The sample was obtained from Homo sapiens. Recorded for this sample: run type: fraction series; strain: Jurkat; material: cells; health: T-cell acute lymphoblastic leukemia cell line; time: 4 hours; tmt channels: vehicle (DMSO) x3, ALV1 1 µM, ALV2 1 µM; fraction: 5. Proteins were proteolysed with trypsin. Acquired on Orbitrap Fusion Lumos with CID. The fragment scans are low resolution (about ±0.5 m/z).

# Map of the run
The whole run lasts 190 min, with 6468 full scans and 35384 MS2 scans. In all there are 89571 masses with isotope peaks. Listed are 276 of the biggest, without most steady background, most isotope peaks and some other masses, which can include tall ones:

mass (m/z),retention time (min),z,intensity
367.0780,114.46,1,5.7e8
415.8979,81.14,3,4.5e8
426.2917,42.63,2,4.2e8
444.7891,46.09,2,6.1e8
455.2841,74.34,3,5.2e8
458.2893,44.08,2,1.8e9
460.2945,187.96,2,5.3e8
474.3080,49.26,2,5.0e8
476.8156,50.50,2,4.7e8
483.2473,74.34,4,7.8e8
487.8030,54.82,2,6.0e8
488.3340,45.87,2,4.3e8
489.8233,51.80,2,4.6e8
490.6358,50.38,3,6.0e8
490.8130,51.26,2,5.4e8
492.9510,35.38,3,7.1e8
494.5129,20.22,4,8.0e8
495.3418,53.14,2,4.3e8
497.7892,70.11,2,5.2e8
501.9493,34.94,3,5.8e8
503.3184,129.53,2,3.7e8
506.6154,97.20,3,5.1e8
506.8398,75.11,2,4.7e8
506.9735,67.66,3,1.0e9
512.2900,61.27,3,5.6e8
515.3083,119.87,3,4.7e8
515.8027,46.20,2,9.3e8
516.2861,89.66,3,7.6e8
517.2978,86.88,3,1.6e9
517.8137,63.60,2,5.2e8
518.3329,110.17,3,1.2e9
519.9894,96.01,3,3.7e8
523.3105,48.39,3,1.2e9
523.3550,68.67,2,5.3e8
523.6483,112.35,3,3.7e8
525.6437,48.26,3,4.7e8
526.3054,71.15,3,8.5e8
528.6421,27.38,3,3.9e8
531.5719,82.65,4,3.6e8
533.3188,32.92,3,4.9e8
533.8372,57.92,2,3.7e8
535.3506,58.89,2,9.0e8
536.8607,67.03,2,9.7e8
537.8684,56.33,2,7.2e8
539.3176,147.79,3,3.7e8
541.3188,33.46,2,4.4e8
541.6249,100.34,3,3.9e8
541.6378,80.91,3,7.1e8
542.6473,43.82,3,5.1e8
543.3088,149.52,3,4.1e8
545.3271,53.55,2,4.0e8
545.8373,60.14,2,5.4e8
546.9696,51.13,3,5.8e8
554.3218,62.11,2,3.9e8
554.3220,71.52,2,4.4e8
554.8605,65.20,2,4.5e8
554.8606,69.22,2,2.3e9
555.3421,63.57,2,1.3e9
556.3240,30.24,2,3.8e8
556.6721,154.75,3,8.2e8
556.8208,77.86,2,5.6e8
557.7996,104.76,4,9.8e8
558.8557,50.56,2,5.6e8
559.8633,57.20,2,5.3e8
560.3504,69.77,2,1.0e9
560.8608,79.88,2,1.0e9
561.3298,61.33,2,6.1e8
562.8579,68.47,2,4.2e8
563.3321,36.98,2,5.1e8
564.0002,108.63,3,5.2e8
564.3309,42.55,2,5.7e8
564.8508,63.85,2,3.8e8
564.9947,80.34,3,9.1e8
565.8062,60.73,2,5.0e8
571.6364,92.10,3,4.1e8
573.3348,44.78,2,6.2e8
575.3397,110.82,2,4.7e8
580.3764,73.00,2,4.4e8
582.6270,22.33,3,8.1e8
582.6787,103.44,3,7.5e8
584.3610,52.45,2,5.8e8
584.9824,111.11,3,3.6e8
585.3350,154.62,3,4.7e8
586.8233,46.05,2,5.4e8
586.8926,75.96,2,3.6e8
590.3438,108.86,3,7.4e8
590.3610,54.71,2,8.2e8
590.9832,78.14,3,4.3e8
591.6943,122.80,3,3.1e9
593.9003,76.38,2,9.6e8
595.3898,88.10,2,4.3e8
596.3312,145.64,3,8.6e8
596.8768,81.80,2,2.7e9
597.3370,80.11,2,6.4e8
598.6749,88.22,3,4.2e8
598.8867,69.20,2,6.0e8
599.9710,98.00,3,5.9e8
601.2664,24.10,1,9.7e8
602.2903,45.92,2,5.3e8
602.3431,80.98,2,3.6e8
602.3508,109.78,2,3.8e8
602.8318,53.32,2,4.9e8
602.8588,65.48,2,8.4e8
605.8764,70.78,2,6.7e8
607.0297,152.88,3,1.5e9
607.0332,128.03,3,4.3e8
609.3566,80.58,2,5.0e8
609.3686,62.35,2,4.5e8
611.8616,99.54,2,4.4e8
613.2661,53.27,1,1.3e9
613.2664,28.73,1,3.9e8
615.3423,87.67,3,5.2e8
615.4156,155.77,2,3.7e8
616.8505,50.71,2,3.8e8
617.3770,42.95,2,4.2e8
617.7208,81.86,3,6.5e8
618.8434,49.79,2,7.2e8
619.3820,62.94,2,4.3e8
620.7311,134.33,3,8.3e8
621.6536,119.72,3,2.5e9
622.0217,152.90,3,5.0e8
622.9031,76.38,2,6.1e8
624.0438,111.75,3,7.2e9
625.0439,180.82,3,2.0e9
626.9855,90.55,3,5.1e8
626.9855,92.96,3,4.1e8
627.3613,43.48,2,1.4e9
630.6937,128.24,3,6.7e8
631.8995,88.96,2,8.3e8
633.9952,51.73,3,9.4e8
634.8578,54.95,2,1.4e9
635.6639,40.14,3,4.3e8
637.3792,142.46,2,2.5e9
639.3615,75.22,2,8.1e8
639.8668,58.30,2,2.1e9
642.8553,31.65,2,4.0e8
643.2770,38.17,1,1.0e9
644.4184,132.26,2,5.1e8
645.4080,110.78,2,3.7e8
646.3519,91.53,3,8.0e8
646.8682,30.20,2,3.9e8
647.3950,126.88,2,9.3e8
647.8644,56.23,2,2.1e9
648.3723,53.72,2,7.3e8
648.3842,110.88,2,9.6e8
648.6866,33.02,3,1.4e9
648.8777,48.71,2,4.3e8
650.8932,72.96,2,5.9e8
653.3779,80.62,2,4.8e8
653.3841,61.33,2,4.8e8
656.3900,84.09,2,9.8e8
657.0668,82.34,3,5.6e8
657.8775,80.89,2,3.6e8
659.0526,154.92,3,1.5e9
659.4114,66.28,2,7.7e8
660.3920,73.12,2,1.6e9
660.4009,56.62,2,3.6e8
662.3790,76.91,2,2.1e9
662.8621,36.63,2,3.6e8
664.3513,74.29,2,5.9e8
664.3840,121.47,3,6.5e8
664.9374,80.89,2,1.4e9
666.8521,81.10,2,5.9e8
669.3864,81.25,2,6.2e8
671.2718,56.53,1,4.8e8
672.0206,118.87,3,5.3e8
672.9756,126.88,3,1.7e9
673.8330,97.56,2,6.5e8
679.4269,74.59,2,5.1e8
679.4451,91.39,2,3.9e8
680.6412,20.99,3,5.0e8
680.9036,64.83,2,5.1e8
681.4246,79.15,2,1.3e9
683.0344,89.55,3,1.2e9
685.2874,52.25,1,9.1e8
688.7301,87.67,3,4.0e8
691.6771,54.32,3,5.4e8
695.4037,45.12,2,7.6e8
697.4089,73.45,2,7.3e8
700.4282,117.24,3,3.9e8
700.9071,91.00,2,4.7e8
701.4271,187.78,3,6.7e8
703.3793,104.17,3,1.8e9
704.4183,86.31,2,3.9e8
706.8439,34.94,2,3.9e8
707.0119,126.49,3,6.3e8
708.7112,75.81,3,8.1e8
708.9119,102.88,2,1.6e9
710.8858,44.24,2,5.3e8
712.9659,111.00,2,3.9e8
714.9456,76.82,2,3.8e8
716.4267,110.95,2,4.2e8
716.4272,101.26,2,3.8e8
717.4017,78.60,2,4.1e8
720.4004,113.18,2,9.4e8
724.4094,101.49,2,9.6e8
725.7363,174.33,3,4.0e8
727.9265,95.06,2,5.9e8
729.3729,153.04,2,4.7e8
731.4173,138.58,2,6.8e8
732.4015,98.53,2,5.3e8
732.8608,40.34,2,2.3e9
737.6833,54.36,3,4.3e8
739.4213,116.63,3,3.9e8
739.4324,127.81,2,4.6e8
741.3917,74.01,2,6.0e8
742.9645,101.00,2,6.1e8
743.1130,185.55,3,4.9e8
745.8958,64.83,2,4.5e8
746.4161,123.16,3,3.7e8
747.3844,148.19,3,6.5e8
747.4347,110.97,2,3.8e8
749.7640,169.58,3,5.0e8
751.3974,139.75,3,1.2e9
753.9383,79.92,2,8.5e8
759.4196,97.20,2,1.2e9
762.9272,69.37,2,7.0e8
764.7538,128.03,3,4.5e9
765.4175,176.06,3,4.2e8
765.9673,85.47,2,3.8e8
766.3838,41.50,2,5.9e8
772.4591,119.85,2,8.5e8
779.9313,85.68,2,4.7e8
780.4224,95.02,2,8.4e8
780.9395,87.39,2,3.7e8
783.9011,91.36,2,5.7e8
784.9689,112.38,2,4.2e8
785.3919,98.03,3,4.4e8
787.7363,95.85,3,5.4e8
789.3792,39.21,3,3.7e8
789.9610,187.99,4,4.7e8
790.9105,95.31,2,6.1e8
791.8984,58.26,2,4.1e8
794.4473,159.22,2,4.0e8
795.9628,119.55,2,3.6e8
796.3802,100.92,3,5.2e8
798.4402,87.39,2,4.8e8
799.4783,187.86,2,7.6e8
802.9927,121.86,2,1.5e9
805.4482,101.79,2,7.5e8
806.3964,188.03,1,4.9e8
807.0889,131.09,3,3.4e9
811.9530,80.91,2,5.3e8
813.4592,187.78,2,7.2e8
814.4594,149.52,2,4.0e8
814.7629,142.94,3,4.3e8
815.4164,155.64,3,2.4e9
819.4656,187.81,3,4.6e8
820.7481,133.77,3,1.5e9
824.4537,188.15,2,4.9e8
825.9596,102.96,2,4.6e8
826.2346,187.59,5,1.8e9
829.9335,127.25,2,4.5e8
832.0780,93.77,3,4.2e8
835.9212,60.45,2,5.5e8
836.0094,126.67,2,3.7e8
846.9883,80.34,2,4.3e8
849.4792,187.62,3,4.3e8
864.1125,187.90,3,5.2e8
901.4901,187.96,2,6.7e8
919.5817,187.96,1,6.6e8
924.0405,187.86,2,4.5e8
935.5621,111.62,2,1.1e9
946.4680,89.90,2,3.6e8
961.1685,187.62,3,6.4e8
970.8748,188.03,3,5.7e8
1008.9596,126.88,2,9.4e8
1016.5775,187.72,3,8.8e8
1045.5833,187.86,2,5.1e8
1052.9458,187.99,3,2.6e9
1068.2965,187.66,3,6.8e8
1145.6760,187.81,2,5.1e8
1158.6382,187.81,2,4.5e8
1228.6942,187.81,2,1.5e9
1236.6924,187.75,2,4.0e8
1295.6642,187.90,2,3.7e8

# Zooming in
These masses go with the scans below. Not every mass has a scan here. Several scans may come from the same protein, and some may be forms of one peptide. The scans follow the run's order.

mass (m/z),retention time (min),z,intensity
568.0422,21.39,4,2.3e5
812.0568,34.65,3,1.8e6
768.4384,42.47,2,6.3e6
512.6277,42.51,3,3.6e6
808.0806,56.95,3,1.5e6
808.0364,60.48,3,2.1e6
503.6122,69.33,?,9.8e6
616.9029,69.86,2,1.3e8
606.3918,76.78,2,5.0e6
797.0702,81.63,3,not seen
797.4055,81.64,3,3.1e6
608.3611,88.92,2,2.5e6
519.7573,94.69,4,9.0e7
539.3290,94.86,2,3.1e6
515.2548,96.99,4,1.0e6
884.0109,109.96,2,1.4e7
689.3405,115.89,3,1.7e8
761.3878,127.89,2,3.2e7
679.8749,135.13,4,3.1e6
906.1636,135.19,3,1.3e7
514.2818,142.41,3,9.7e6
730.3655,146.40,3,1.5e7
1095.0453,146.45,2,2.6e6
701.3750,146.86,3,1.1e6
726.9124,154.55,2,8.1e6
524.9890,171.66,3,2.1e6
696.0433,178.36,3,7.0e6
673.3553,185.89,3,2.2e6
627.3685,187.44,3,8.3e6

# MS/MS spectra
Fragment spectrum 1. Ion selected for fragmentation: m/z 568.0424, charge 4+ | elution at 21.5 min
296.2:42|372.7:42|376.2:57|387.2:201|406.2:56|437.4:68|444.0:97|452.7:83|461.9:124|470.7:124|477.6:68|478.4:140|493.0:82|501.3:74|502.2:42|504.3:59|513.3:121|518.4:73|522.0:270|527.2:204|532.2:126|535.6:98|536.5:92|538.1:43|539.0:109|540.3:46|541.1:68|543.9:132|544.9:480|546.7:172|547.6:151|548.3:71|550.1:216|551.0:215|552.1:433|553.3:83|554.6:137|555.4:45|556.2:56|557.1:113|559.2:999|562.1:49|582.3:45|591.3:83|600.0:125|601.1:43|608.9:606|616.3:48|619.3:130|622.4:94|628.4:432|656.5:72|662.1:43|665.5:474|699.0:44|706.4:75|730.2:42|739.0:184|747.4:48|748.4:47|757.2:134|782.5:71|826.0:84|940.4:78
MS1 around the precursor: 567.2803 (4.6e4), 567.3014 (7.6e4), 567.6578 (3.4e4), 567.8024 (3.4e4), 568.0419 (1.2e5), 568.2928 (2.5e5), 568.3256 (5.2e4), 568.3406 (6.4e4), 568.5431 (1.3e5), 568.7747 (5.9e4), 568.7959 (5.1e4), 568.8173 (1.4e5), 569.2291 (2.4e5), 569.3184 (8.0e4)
Assigned peaks:
387.2,y3
461.9,b8-H2O^2
470.7,b8^2
522.0,y11^3
527.2,b9^2
544.9,y7^2
591.3,b10^2 or a5
608.9,y8^2
619.3,b5
628.4,b14^3
665.5,y9^2
706.4,b6
739.0,y10^2
782.5,y11^2
826.0,y12^2
940.4,b8
Proposed sequence: ERYGISSM[Oxidation]IQSQEK[TMT6plex]PDR
Assignment confidence: 99%

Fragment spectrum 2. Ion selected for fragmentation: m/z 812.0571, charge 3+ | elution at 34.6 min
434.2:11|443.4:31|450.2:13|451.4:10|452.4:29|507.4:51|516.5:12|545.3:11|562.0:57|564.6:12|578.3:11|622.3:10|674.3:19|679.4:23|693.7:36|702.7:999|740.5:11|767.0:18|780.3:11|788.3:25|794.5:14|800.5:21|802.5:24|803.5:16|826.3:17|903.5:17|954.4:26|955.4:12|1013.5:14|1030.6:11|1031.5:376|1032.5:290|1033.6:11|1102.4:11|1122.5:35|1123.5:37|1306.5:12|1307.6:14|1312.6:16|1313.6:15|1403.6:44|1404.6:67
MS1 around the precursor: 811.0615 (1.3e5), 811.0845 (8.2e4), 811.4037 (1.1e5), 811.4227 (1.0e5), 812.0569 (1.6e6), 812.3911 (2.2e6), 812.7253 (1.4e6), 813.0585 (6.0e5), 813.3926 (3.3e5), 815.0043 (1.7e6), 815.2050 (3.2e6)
Assigned peaks:
452.4,b6^2
562.0,y12^2
702.7,y15^2
802.5,b5
803.5,b5+i
954.4,y10
955.4,y10+i
1031.5,b7
1032.5,b7+i
1122.5,y12
1306.5,y14
1403.6,y15
Proposed sequence: [TMT6plex]-VSEEQTQPPSPAGAGM[Oxidation]STAMGR
Assignment confidence: 90%
Other candidates: [TMT6plex]-VSEEQTQPPSPAGAGMSTAM[Oxidation]GR (prob. 10%)

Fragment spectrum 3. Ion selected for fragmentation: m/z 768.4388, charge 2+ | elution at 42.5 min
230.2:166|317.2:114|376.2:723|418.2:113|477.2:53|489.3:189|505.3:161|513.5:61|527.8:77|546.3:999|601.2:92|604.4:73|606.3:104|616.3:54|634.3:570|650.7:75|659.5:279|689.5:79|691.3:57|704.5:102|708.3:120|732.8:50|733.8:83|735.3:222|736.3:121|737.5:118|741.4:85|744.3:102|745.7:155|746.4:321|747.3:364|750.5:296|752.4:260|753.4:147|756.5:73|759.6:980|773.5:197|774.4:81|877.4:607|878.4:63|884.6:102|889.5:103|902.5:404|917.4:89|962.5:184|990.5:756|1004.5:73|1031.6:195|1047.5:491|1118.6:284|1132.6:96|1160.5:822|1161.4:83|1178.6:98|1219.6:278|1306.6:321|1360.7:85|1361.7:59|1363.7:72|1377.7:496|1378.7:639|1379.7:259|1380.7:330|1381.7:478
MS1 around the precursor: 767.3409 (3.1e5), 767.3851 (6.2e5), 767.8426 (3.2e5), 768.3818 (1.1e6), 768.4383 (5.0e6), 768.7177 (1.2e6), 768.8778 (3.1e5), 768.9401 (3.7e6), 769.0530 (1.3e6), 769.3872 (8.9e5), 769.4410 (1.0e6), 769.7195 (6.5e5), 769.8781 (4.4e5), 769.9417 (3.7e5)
Assigned peaks:
317.2,b1
376.2,y1
418.2,b2
477.2,a3
489.3,y2
505.3,b3
546.3,y3
606.3,a4
616.3,b4-H2O
634.3,b4
659.5,y4
735.3,a5
756.5,y5-NH3
759.6,p-H2O^2
773.5,y5
774.4,y5+i
877.4,b6
878.4,b6+i
884.6,y6-H2O
902.5,y6
962.5,a7
990.5,b7
1031.6,y7
1047.5,b8
1118.6,y8
1132.6,a9
1160.5,b9
1161.4,b9+i
1219.6,y9
Proposed sequence: [TMT6plex]-STSEENIGIK[TMT6plex]
Assignment confidence: 99%

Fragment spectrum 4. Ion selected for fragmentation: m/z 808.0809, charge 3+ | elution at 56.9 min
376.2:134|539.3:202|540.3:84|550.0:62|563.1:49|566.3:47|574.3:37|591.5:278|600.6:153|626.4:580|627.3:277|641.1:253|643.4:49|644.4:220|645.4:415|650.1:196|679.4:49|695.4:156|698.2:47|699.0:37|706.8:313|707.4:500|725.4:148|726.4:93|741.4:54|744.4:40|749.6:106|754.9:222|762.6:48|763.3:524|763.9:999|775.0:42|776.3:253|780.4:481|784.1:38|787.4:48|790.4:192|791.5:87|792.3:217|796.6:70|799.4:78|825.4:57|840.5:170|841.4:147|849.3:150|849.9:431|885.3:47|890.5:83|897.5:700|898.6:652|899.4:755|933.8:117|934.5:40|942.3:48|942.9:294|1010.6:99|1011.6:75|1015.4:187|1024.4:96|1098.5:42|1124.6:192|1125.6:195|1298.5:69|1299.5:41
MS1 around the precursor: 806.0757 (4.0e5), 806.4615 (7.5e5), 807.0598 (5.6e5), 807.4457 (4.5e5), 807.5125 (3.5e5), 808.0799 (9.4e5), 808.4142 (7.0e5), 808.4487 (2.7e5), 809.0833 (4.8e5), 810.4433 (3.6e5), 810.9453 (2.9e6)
Assigned peaks:
376.2,y1
539.3,y2
540.3,y2+i
550.0,b10^2
563.1,y8^2
591.5,b11-H2O^2
600.6,b11^2
626.4,y3
627.3,y3+i
641.1,b12-H2O^2
650.1,b12^2
706.8,b13^2
725.4,y4
763.3,b14^2
790.4,y13-H2O^2
792.3,b15^2
799.4,y13^2
825.4,b7
840.5,y5
849.3,b16^2
897.5,y6
899.4,b17^2
942.9,b18^2
1010.6,y7
1011.6,y7+i
1024.4,b19^2
1098.5,b10
1124.6,y8
1298.5,b12
1299.5,b12+i
Proposed sequence: [TMT6plex]-HAGSGADTGDTVNIGDVSYK[TMT6plex]
Assignment confidence: 99%

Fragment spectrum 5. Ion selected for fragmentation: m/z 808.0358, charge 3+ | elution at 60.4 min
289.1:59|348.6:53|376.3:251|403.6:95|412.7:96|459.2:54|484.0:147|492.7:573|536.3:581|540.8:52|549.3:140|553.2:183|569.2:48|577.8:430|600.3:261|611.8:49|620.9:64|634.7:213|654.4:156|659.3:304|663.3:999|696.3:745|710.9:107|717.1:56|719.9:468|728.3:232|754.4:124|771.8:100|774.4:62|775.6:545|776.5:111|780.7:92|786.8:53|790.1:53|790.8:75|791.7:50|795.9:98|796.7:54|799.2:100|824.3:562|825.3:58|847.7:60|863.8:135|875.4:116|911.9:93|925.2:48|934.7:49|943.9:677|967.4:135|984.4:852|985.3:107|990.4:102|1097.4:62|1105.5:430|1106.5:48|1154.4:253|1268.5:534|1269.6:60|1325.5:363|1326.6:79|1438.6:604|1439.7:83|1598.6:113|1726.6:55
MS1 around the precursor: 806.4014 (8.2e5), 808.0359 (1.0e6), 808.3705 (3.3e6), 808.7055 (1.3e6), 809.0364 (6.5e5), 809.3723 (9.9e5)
Assigned peaks:
348.6,y3^2
376.3,y1
412.7,y4^2
459.2,a2
492.7,y5^2
536.3,y2
549.3,y6^2
553.2,b7^2
577.8,y7^2
600.3,b3
634.7,b8^2
654.4,b9-H2O^2
659.3,y8^2
663.3,b9^2
696.3,y3
710.9,b10-H2O^2
717.1,y9^2
719.9,b10^2
728.3,b4
774.4,y10^2
790.8,b11-H2O^2
824.3,y4
825.3,y4+i
847.7,y11^2
863.8,b12^2
875.4,b5
911.9,y12^2
943.9,b13^2
967.4,y5-NH3
984.4,y5
985.3,y5+i
990.4,b6
1097.4,y6
1105.5,b7
1106.5,b7+i
1154.4,y7
1268.5,b8
1269.6,b8+i
1325.5,b9
1326.6,b9+i
1438.6,b10
1439.7,b10+i
1598.6,b11
Proposed sequence: [TMT6plex]-EQIQM[Oxidation]DDYGLC[Carbamidomethyl]QC[Carbamidomethyl]C[Carbamidomethyl]K[TMT6plex]
Assignment confidence: 99%

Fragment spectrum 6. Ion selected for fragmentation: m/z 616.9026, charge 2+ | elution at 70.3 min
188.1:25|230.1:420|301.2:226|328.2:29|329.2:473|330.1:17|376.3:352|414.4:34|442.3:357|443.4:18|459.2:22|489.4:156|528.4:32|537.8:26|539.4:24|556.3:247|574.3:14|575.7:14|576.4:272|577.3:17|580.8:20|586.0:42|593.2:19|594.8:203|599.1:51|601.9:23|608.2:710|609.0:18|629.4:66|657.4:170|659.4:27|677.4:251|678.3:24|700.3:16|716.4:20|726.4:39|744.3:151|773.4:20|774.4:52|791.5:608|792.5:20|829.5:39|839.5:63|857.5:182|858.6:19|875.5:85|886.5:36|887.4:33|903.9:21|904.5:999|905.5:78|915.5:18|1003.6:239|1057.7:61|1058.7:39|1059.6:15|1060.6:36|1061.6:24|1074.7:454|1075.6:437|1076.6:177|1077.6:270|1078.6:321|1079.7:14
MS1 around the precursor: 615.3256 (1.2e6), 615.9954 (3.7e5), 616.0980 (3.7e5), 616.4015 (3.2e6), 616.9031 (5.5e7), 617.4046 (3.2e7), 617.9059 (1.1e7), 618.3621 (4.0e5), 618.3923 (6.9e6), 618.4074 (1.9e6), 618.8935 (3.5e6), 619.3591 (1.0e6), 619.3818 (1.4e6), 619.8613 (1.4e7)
Assigned peaks:
301.2,a1
329.2,b1
376.3,y1
414.4,a2
442.3,b2
443.4,b2+i
489.4,y2
528.4,a3
539.4,b3-NH3
556.3,b3
576.4,y3
577.3,y3+i
608.2,p-H2O^2
629.4,a4
657.4,b4
659.4,y4-H2O
677.4,y4
678.3,y4+i
716.4,a5
726.4,b5-H2O
744.3,b5
773.4,y5-H2O
774.4,y5-NH3
791.5,y5
792.5,y5+i
829.5,a6
839.5,b6-H2O
857.5,b6
858.6,b6+i
886.5,y6-H2O
904.5,y6
905.5,y6+i
Proposed sequence: [TMT6plex]-VLNTSLK[TMT6plex]
Assignment confidence: 99%

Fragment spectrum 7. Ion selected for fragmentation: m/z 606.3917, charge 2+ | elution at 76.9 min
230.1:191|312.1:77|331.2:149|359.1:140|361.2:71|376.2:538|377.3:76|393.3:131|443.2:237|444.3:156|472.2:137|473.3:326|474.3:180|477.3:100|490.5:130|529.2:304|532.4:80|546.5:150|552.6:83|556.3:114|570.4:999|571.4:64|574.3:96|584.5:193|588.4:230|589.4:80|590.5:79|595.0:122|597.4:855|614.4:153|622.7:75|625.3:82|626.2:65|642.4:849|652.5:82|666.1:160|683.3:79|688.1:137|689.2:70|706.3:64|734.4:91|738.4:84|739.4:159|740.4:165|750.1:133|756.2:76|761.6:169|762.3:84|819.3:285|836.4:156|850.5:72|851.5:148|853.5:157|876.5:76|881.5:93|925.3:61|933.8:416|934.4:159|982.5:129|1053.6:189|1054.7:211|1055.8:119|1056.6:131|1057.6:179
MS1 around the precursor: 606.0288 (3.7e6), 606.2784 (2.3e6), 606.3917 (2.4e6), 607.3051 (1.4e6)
Assigned peaks:
331.2,a1
359.1,b1
376.2,y1
377.3,y1+i
472.2,b2
473.3,y2
529.2,b3
570.4,y3
571.4,y3+i
597.4,p-H2O^2
614.4,a4
642.4,b4
683.3,y4
739.4,b5
740.4,y5
836.4,b6
853.5,y6
Proposed sequence: [TMT6plex]-ELGLPPK[TMT6plex]
Assignment confidence: 99%

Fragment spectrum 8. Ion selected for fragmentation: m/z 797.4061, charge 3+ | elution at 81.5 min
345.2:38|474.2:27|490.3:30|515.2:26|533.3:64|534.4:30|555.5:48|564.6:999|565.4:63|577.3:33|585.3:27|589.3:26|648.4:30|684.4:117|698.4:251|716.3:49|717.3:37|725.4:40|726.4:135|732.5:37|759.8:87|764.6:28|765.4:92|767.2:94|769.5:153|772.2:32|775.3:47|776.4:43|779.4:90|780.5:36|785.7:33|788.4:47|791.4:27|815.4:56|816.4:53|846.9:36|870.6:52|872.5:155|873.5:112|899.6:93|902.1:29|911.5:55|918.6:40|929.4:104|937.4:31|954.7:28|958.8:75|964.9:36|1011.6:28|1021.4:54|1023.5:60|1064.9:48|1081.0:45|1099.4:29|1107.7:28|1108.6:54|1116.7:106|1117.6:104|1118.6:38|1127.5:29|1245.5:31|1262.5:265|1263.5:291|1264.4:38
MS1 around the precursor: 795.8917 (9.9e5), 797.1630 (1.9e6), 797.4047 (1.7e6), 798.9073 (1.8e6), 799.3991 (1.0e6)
Assigned peaks:
345.2,b1
474.2,b2
533.3,y5
534.4,y5+i
564.6,y10^2
589.3,b3
759.8,b12^2
872.5,y8
873.5,y8+i
929.4,b15^2
1011.6,y9-NH3
1023.5,y19^2
1108.6,b19^2
1127.5,y10
1263.5,b10
1264.4,b10+i
Proposed sequence: [TMT6plex]-DEN[Deamidated]GAVC[Carbamidomethyl]ATDVRPLEALSSR
Assignment confidence: 80%
Other candidates: [TMT6plex]-DENGAVC[Carbamidomethyl]ATDVRPLEALSSR selected as M+1 (prob. 5%)

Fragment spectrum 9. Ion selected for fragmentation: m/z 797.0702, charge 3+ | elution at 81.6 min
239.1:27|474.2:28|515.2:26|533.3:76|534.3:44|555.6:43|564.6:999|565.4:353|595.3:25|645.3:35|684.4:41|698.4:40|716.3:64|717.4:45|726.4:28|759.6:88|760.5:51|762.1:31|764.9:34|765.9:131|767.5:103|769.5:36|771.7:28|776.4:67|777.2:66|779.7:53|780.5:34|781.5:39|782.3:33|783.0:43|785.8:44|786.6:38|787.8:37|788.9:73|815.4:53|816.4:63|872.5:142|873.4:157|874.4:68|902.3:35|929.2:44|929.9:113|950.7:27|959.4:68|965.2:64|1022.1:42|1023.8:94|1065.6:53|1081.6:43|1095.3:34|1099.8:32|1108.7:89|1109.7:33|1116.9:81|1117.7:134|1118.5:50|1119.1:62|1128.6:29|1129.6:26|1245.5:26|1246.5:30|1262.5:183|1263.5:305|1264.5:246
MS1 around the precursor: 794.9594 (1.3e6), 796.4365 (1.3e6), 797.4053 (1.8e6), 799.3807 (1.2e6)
Assigned peaks:
474.2,b2
533.3,y5
564.6,y10^2
716.3,b5
759.6,b12^2
815.4,b6
872.5,y8
873.4,y16^2
1262.5,b10
Proposed sequence: [TMT6plex]-DENGAVC[Carbamidomethyl]ATDVRPLEALSSR
Assignment confidence: 90%

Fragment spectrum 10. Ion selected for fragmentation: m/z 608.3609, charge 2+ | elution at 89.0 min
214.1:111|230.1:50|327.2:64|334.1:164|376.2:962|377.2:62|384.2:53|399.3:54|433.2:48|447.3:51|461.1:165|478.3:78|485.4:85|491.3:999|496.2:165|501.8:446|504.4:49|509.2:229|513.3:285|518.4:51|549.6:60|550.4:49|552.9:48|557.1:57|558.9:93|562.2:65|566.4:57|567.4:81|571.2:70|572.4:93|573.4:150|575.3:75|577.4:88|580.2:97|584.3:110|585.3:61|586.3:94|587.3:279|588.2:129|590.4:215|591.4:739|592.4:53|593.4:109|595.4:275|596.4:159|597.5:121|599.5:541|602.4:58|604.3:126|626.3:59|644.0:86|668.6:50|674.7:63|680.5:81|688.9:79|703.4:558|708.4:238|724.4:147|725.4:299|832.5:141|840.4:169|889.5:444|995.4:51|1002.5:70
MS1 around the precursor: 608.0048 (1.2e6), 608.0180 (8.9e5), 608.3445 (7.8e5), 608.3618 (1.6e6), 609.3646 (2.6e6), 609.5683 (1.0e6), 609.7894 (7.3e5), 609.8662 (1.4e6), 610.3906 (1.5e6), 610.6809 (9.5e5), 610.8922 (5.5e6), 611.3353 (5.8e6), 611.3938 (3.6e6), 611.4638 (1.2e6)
Assigned peaks:
214.1,b2
327.2,b3
376.2,y1
377.2,y1+i
384.2,b4
491.3,y2
496.2,b5-NH3
501.8,y7^2
513.3,b5
558.9,y8^2
584.3,a6
586.3,y3-H2O
587.3,y3-NH3
588.2,y3-NH3+i
595.4,b6-NH3
599.5,p-H2O^2
604.3,y3
703.4,y4
708.4,b7-NH3
725.4,b7
832.5,y5
840.4,b8
889.5,y6
1002.5,y7
Proposed sequence: VNIGEVLDK[TMT6plex]
Assignment confidence: 99%

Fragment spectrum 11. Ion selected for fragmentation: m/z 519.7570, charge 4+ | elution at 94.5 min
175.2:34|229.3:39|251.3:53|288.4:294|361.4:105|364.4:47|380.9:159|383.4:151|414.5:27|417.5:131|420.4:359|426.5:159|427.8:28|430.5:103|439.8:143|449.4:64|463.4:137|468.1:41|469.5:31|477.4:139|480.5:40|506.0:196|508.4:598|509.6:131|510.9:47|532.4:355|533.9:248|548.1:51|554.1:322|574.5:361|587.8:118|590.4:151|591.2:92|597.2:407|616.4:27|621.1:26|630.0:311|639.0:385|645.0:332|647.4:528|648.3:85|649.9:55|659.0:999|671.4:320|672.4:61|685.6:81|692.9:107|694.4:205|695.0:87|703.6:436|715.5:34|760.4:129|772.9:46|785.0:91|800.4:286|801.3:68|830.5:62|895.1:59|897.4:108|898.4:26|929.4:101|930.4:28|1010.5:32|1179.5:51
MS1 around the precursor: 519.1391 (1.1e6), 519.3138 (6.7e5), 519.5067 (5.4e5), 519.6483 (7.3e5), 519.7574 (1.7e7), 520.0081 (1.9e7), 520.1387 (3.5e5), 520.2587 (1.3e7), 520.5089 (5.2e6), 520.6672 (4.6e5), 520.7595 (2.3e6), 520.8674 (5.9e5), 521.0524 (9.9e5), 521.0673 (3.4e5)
Assigned peaks:
175.2,y1
288.4,y2
361.4,b1
380.9,y6^2
383.4,y9^3
417.5,y3
426.5,y10^3
439.8,b8^3
449.4,y7^2
477.4,b9^3
480.5,a2
506.0,y8^2
508.4,b2
509.6,b2+i
532.4,y4
533.9,b6^2
554.1,b11^3
574.5,y9^2
590.4,b7^2
597.2,b12^3
639.0,y10^2
647.4,y5
648.3,y5+i
649.9,b8-H2O^2
659.0,b8^2
671.4,b3
672.4,b3+i
694.4,y11-H2O^2
703.6,y11^2
715.5,b9^2
760.4,y6
772.9,b10^2
785.0,y12^2
800.4,b4
801.3,b4+i
830.5,b11^2
895.1,b12^2
897.4,y7
898.4,y7+i
929.4,b5
930.4,b5+i
1010.5,y8
1179.5,b7
Proposed sequence: [TMT6plex]-MFYEEHLHLDDEIR
Assignment confidence: 99%

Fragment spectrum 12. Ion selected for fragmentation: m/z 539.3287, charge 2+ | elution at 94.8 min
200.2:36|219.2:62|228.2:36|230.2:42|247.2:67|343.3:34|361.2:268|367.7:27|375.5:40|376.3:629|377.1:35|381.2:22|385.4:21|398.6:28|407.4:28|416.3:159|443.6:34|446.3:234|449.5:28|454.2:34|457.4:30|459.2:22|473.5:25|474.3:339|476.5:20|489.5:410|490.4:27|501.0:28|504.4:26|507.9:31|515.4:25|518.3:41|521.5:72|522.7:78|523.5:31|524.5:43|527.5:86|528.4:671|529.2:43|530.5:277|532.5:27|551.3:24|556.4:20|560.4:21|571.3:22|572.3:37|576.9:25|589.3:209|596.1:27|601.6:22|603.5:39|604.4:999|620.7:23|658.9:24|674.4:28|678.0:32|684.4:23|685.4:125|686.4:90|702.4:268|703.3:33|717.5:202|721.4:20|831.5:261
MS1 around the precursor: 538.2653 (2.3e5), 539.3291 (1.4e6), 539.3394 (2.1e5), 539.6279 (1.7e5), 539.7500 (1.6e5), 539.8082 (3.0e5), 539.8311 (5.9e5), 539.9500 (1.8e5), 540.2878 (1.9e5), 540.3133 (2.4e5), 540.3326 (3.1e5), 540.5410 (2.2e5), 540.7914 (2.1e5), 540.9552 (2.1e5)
Assigned peaks:
219.2,a2
247.2,b2
343.3,b3-H2O
361.2,b3
376.3,y1
416.3,y5^2
446.3,a4
474.3,b4
489.5,y2
490.4,y2+i
530.5,p-H2O^2
571.3,b5-H2O
572.3,b5-NH3
589.3,b5
604.4,y3
674.4,a6
684.4,b6-H2O
685.4,b6-NH3
702.4,b6
703.3,b6+i
717.5,y4
831.5,y5
Proposed sequence: VFNIDLK[TMT6plex]
Assignment confidence: 99%

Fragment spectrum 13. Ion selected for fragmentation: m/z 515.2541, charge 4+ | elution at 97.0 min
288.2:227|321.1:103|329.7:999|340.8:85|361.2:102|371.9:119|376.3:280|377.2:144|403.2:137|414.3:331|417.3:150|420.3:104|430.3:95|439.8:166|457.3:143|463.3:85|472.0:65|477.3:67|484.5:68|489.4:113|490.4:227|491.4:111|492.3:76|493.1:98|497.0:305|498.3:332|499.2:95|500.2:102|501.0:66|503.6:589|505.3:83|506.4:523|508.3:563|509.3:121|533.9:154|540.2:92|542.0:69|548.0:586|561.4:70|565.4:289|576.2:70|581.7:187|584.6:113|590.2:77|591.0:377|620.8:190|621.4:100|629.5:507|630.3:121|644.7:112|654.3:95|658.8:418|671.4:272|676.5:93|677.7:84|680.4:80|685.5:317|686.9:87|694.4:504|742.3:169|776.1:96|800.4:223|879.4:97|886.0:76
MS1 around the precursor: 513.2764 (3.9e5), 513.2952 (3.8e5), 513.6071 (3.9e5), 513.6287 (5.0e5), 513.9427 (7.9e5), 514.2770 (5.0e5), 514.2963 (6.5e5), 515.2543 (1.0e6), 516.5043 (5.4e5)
Assigned peaks:
288.2,y2
361.2,b1
417.3,y3
477.3,b9^3
497.0,y8^2
508.3,b2
509.3,b2+i
533.9,b6^2
548.0,b11^3
565.4,y9^2
590.2,b7^2
658.8,b8^2
671.4,b3
694.4,y11^2
742.3,y6
776.1,y12^2
800.4,b4
879.4,y7
886.0,b12^2
Proposed sequence: [TMT6plex]-MFYEEHLHLDD[Dehydrated]EIR
Assignment confidence: 45%
Other candidates: [TMT6plex]-MFYEEHLHLD[Dehydrated]DEIR (prob. 45%)

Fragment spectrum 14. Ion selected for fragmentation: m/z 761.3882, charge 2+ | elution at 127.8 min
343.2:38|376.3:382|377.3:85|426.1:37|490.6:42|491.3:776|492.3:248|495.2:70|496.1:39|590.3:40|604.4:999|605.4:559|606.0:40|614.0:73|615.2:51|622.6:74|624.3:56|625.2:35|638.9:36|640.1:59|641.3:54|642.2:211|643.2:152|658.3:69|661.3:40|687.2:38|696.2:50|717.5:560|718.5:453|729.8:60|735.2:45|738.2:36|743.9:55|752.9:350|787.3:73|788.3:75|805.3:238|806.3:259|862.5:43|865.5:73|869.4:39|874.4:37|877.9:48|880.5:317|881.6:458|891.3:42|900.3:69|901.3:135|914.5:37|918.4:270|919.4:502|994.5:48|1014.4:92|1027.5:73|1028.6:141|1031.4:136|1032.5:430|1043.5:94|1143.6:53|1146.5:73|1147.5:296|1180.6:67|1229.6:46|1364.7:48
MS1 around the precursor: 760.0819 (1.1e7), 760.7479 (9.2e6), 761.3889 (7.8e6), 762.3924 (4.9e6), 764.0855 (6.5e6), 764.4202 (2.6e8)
Assigned peaks:
376.3,y1
377.3,y1+i
491.3,y2
492.3,y2+i
495.2,b4
604.4,y3
624.3,b5-H2O
642.2,b5
717.5,y4
787.3,b6-H2O
805.3,b6
862.5,y5-H2O
880.5,y5
900.3,b7-H2O
901.3,b7-NH3
918.4,b7
1014.4,b8-NH3
1027.5,y6
1031.4,b8
1146.5,b9
Proposed sequence: YDTDFYILDK[TMT6plex]
Assignment confidence: 99%

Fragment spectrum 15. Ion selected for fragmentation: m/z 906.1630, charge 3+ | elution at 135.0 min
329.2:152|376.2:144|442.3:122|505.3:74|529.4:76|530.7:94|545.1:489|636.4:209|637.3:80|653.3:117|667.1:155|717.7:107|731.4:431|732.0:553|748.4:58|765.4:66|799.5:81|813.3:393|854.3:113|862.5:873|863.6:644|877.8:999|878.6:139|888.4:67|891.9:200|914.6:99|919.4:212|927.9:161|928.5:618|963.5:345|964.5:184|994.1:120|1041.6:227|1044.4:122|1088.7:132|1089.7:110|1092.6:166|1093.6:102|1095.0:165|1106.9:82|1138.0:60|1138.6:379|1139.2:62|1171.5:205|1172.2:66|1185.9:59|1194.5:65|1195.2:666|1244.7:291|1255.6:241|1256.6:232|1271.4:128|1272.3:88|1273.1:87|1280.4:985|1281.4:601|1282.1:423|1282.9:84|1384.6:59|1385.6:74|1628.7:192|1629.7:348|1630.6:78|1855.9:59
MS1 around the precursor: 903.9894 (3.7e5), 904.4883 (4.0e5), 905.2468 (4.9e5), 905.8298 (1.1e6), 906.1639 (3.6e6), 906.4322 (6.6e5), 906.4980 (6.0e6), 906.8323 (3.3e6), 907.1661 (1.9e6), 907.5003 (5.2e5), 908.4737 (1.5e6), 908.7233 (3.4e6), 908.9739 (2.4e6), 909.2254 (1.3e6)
Assigned peaks:
329.2,b1
376.2,y1
442.3,b2
505.3,y2
529.4,b3
545.1,b6^2
636.4,y3
637.3,y3+i
667.1,b8^2
731.4,b5 or b9^2
748.4,y4-NH3
765.4,y4
813.3,b10^2
862.5,y5
877.8,b11^2
927.9,b12^2
963.5,y6
964.5,y6+i
1044.4,y13^2
1088.7,b6
1089.7,b6+i
1092.6,y7
1093.6,y7+i
1095.0,y14^2
1106.9,b15^2
1138.6,y15^2
1171.5,b16^2
1194.5,y16^2
1255.6,y8
1256.6,y8+i
1384.6,y9
1628.7,y11
Proposed sequence: [TMT6plex]-VLSTTK[TMT6plex]PFEYETPEMEK[TMT6plex]
Assignment confidence: 99%

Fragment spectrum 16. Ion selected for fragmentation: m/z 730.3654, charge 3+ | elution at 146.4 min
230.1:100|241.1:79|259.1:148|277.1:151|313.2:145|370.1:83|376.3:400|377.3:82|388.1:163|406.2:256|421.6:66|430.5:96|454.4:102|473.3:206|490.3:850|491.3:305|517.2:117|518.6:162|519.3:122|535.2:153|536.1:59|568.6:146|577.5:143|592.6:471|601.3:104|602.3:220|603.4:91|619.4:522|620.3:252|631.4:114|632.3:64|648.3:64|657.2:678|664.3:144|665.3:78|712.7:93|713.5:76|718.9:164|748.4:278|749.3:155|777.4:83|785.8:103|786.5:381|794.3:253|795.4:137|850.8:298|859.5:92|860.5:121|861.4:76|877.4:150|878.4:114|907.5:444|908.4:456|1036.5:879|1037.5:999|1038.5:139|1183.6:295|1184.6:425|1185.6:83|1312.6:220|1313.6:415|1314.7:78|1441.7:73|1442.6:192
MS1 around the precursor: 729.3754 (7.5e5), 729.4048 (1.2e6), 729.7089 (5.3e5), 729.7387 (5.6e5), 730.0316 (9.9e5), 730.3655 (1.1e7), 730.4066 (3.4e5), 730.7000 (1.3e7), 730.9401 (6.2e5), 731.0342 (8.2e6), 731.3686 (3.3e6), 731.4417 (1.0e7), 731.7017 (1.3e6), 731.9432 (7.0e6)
Assigned peaks:
259.1,b2^2
376.3,y1
377.3,y1+i
454.4,b5^2
473.3,y2-NH3
490.3,y2
491.3,y2+i
517.2,b2
577.5,y7^2
592.6,b7^2
601.3,y3-H2O
602.3,y3-NH3
603.4,y3-NH3+i
619.4,y3
620.3,y3+i
631.4,b3
657.2,b8^2
748.4,y4
749.3,y4+i
785.8,b10^2
794.3,b4
795.4,b4+i
850.8,b11^2
859.5,y5-H2O
860.5,y5-NH3
861.4,y5-NH3+i
877.4,y5
907.5,b5 or b12^2
1036.5,b6
1183.6,b7
1312.6,b8
1441.7,b9
Proposed sequence: [TMT6plex]-TWNYLEFEEEENK[TMT6plex]
Assignment confidence: 99%

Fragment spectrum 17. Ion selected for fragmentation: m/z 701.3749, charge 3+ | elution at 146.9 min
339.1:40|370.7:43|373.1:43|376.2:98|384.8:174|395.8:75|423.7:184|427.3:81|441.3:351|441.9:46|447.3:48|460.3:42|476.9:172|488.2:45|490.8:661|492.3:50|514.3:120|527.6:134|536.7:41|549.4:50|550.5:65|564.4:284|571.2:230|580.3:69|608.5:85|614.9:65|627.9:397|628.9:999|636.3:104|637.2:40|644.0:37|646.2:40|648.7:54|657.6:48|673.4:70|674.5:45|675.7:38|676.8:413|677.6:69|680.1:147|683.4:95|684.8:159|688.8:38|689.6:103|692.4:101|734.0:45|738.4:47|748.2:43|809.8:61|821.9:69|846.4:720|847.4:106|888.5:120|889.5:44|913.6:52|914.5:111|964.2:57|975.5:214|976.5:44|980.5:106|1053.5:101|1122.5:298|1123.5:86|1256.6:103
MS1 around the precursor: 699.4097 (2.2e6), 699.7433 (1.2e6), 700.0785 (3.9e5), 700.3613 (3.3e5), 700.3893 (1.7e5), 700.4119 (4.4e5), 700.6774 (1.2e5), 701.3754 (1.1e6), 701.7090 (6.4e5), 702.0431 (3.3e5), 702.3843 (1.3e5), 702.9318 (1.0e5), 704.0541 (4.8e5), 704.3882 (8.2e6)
Assigned peaks:
384.8,b4^2
423.7,y7^2
441.3,b5^2
488.2,y8^2
490.8,b6^2
549.4,y4
564.4,b7^2
580.3,a3
608.5,b3
628.9,b8^2
636.3,y5
637.2,y5+i
734.0,b10^2
846.4,y7
847.4,y7+i
975.5,y8
976.5,y8+i
980.5,b6
1122.5,y9
1123.5,y9+i
1256.6,b8
Proposed sequence: [TMT6plex]-QHLC[Carbamidomethyl]LVFEPLSM[Oxidation]NLR
Assignment confidence: 99%

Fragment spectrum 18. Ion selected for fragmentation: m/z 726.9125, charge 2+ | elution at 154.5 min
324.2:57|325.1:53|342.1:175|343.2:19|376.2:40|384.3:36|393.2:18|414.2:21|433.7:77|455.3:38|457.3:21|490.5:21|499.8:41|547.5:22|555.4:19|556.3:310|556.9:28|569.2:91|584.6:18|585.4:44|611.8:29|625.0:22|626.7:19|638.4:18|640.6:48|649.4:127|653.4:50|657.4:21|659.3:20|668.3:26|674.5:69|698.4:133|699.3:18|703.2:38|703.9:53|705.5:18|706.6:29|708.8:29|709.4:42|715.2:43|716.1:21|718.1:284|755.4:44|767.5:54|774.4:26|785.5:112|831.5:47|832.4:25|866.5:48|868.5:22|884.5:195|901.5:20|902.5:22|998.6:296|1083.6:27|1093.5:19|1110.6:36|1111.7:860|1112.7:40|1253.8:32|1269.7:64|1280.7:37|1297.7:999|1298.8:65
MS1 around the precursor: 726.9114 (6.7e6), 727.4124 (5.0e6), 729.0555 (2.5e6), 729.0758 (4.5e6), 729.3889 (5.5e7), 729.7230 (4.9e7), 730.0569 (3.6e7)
Assigned peaks:
324.2,y2-H2O
342.1,y2
455.3,y3
457.3,b2
556.3,y9^2
569.2,y4
585.4,b3
668.3,y5
698.4,b4
699.3,b4+i
718.1,p-H2O^2
755.4,y6
767.5,b5-H2O
785.5,b5
866.5,b6-H2O
868.5,y7
884.5,b6
998.6,b7
1083.6,a8
1110.6,y9
1111.7,b8
1112.7,b8+i
1269.7,a9
1280.7,b9-NH3
1297.7,b9
1298.8,b9+i
Proposed sequence: [TMT6plex]-LNQLSVNLWH
Assignment confidence: 99%

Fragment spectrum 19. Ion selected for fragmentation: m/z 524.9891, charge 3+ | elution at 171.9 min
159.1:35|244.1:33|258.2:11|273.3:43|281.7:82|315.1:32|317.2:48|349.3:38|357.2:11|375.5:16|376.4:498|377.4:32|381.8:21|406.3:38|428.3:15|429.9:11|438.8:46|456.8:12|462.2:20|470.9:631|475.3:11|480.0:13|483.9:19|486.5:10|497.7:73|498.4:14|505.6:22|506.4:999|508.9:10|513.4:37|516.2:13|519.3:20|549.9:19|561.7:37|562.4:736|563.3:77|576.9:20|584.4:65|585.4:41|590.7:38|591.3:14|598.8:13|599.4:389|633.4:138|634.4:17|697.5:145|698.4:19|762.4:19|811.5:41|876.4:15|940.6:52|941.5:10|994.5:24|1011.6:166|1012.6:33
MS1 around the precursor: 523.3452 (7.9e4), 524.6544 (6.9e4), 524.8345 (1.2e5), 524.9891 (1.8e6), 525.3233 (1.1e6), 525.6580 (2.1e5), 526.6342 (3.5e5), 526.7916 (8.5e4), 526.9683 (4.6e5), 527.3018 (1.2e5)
Assigned peaks:
159.1,imm W
281.7,y2^2
317.2,y3^2
349.3,b4^2
376.4,y1
377.4,y1+i
381.8,y4^2
406.3,b5^2
438.8,y5^2
470.9,b6^2
506.4,b7^2
562.4,y2
563.3,y2+i
584.4,b3
599.4,b8^2
633.4,y3
634.4,y3+i
697.5,b4
698.4,b4+i
811.5,b5
940.6,b6
941.5,b6+i
994.5,b7-NH3
1011.6,b7
1012.6,b7+i
Proposed sequence: [TMT6plex]-LQILNEAWK[TMT6plex]
Assignment confidence: 99%

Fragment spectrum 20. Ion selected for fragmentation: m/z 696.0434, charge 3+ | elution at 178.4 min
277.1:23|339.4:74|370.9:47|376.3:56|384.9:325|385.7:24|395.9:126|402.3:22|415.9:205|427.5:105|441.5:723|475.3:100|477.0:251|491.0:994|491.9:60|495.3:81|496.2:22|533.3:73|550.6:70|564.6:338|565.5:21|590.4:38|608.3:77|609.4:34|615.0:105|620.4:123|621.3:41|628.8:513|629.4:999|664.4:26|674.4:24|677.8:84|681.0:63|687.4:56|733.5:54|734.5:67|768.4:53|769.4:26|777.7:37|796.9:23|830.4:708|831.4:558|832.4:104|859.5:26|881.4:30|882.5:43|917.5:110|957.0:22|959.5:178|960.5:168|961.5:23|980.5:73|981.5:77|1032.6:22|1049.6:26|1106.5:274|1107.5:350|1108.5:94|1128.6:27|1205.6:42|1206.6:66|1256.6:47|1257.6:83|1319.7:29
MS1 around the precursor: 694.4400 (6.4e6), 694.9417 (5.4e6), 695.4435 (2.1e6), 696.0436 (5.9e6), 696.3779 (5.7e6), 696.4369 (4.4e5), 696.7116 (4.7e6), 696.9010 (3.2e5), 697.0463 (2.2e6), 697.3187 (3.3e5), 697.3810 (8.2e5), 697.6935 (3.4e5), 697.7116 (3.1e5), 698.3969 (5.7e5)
Against scan 17, this peptide measures about 15.99 Da lighter. Shared peaks include that scan's b3, b4^2, b5^2, b6, b6^2, b7^2, b8 and b8^2. Shifted by that mass, divided by the ion's charge: scan 17's y4 to 533.3, y5 to 620.4, y7 to 830.4, y7^2 to 415.9, y8 to 959.5.
Assigned peaks:
384.9,b4^2
402.3,y3
415.9,y7^2
441.5,b5^2
491.0,b6^2
495.3,b2
496.2,b2+i
533.3,y4
564.6,b7^2
590.4,b3-H2O
608.3,b3
609.4,b3+i
620.4,y5
621.3,y5+i
628.8,b8^2
677.8,b9^2
733.5,y6
768.4,b4
769.4,b4+i
830.4,y7
881.4,b5
959.5,y8
980.5,b6
1106.5,y9
1205.6,y10
1256.6,b8
Proposed sequence: [TMT6plex]-QHLC[Carbamidomethyl]LVFEPLSMNLR
Assignment confidence: 99%

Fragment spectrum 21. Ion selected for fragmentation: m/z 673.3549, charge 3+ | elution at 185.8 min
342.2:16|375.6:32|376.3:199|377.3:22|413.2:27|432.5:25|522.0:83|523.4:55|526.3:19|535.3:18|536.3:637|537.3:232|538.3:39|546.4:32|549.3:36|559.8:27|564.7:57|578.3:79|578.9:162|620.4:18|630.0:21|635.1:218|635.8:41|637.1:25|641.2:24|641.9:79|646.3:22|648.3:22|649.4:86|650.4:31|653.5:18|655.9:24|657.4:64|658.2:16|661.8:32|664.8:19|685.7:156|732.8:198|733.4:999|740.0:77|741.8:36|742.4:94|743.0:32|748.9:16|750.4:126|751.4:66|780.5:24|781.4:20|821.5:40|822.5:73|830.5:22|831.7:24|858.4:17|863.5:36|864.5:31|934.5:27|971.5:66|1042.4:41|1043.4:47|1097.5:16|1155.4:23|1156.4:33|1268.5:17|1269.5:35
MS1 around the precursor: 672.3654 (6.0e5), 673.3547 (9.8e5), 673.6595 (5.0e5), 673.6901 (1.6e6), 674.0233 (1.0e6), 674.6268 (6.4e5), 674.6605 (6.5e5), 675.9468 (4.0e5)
Assigned peaks:
376.3,y1
377.3,y1+i
522.0,b6^2
536.3,y2
537.3,y2+i
546.4,y7^2
578.3,b7^2
635.1,b8^2
649.4,y3
650.4,y3+i
685.7,b9^2
732.8,b10-H2O^2
742.4,b10^2
750.4,y4
751.4,y4+i
780.5,b4
863.5,y5
1042.4,b6
Proposed sequence: [TMT6plex]-NYSWM[Oxidation]DIITIC[Carbamidomethyl]K[TMT6plex]
Assignment confidence: 99%

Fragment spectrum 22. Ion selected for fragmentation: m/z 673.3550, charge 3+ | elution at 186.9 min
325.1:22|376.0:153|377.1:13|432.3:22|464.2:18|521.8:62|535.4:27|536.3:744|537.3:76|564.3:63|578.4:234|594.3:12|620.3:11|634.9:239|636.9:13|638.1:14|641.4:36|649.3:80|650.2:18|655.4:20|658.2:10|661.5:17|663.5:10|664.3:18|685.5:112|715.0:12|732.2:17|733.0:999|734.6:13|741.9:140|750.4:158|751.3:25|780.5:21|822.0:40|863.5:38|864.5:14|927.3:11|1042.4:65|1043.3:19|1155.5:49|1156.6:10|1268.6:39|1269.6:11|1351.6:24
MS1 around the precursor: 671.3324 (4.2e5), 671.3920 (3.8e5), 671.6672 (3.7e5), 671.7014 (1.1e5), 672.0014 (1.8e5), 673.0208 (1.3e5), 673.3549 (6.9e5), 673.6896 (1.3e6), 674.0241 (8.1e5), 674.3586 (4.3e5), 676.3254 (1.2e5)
The same precursor as scan 21. The peaks in common include that scan's b7^2, b8^2, b9^2, b10^2, y2, y3, y4 and y5.
Assigned peaks:
325.1,y3^2
376.0,y4^2
432.3,y5^2
521.8,b6^2
536.3,y2
578.4,b7^2
594.3,b3
634.9,b8^2
649.3,y3
650.2,y3+i
685.5,b9^2
733.0,b10-H2O^2
741.9,b10^2
750.4,y4
751.3,y4+i
780.5,b4
822.0,b11^2
863.5,y5
864.5,y5+i
1042.4,b6
1043.3,b6+i
1155.5,b7
1156.6,b7+i
1268.6,b8
1269.6,b8+i
1351.6,b9-H2O
Proposed sequence: [TMT6plex]-NYSWM[Oxidation]DIITIC[Carbamidomethyl]K[TMT6plex]
Assignment confidence: 99%

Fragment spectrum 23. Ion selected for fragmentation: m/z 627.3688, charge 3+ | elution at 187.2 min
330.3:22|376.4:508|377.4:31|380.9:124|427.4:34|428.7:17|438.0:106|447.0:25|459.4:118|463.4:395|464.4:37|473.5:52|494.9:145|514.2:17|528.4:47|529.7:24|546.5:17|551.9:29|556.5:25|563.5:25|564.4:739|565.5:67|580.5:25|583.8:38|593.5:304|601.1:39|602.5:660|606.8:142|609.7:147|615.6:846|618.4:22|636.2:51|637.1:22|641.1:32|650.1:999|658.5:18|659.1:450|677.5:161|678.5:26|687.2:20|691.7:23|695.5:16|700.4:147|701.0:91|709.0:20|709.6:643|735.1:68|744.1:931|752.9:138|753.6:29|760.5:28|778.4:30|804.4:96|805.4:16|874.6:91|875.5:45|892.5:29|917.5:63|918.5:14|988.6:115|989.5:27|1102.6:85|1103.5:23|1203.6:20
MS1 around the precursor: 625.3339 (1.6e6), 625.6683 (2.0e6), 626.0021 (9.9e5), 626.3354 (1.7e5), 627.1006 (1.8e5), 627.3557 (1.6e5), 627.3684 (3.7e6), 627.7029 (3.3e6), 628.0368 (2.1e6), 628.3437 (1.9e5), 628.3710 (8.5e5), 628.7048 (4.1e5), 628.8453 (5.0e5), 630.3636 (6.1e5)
Assigned peaks:
376.4,y1
438.0,y6-H2O^2
447.0,y6^2
459.4,b6^2
463.4,y2
464.4,y2+i
494.9,b7^2
551.9,b8^2
564.4,y3
565.5,y3+i
593.5,b9-H2O^2
602.5,b9^2
618.4,b3
650.1,b10-H2O^2
659.1,b10^2
677.5,y4
678.5,y4+i
700.4,b11-H2O^2
709.6,b11^2
752.9,b12^2 or y12^2
760.5,y5-H2O
778.4,y5
804.4,b5
805.4,b5+i
874.6,y6-H2O
875.5,y6-H2O+i
892.5,y6
917.5,b6
918.5,b6+i
988.6,b7
989.5,b7+i
1102.6,b8
1103.5,b8+i
1203.6,b9
Proposed sequence: [TMT6plex]-FQIGELANTLTSK[TMT6plex]
Assignment confidence: 99%

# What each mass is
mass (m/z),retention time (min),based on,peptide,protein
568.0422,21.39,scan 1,ERYGISSM[Oxidation]IQSQEK[TMT6plex]PDR,DARS1
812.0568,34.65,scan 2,[TMT6plex]-VSEEQTQPPSPAGAGM[Oxidation]STAMGR (site uncertain),IFI16
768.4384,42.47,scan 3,[TMT6plex]-STSEENIGIK[TMT6plex],GLMN
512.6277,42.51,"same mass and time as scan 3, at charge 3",[TMT6plex]-STSEENIGIK[TMT6plex],GLMN
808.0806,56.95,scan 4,[TMT6plex]-HAGSGADTGDTVNIGDVSYK[TMT6plex],VWA8
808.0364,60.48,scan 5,[TMT6plex]-EQIQM[Oxidation]DDYGLC[Carbamidomethyl]QC[Carbamidomethyl]C[Carbamidomethyl]K[TMT6plex],GLMN
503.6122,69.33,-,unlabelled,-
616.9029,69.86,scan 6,[TMT6plex]-VLNTSLK[TMT6plex],IFI16
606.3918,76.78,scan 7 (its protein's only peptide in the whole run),[TMT6plex]-ELGLPPK[TMT6plex],MRPL3 (rests on one peptide)
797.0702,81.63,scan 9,[TMT6plex]-DENGAVC[Carbamidomethyl]ATDVRPLEALSSR,HIVEP1
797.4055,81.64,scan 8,[TMT6plex]-DEN[Deamidated]GAVC[Carbamidomethyl]ATDVRPLEALSSR (uncertain),HIVEP1
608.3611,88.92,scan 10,VNIGEVLDK[TMT6plex],PRP4K
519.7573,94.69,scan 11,[TMT6plex]-MFYEEHLHLDDEIR,ADI1
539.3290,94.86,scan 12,VFNIDLK[TMT6plex],IFI16
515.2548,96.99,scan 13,[TMT6plex]-MFYEEHLHLDD[Dehydrated]EIR (site uncertain),ADI1
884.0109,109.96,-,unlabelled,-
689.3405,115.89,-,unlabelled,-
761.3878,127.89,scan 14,YDTDFYILDK[TMT6plex],DARS1
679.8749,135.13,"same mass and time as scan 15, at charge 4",[TMT6plex]-VLSTTK[TMT6plex]PFEYETPEMEK[TMT6plex],IFI16
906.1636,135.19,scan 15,[TMT6plex]-VLSTTK[TMT6plex]PFEYETPEMEK[TMT6plex],IFI16
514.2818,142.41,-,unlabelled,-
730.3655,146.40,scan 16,[TMT6plex]-TWNYLEFEEEENK[TMT6plex],GLMN
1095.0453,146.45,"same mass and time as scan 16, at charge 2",[TMT6plex]-TWNYLEFEEEENK[TMT6plex],GLMN
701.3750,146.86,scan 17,[TMT6plex]-QHLC[Carbamidomethyl]LVFEPLSM[Oxidation]NLR,PRP4K
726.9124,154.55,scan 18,[TMT6plex]-LNQLSVNLWH,VPS35L
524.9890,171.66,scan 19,[TMT6plex]-LQILNEAWK[TMT6plex],VPS35L
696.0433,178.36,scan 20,[TMT6plex]-QHLC[Carbamidomethyl]LVFEPLSMNLR,PRP4K
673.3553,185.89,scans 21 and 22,[TMT6plex]-NYSWM[Oxidation]DIITIC[Carbamidomethyl]K[TMT6plex],ADI1
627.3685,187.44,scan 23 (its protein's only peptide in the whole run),[TMT6plex]-FQIGELANTLTSK[TMT6plex],FNBP4 (rests on one peptide)

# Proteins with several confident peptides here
- Scans 1 and 14: 2 peptides of Aspartate--tRNA ligase, cytoplasmic (DARS1, P14868). These scans cover residues 27-43 and 384-393 of its 501 residues.
- Scans 2, 6, 12 and 15: 4 peptides of Gamma-interferon-inducible protein 16 (IFI16, Q16666). These scans cover residues 144-165, 209-225, 244-250 and 615-621 of its 785 residues.
- Scans 3, 5 and 16: 3 peptides of Glomulin (GLMN, Q92990). These scans cover residues 164-178, 268-280 and 585-594 of its 594 residues.
- Scans 10, 17 and 20: 2 peptides of Serine/threonine-protein kinase PRP4 homolog (PRP4K, Q13523). These scans cover residues 677-685 and 761-775 of its 1007 residues.
- Scans 11, 13, 21 and 22: 2 peptides of Acireductone dioxygenase (ADI1, Q9BV57). These scans cover residues 60-71 and 83-96 of its 179 residues.
- Scans 18 and 19: 2 peptides of VPS35 endosomal protein-sorting factor-like (VPS35L, Q7Z3J2). These scans cover residues 483-491 and 909-918 of its 963 residues.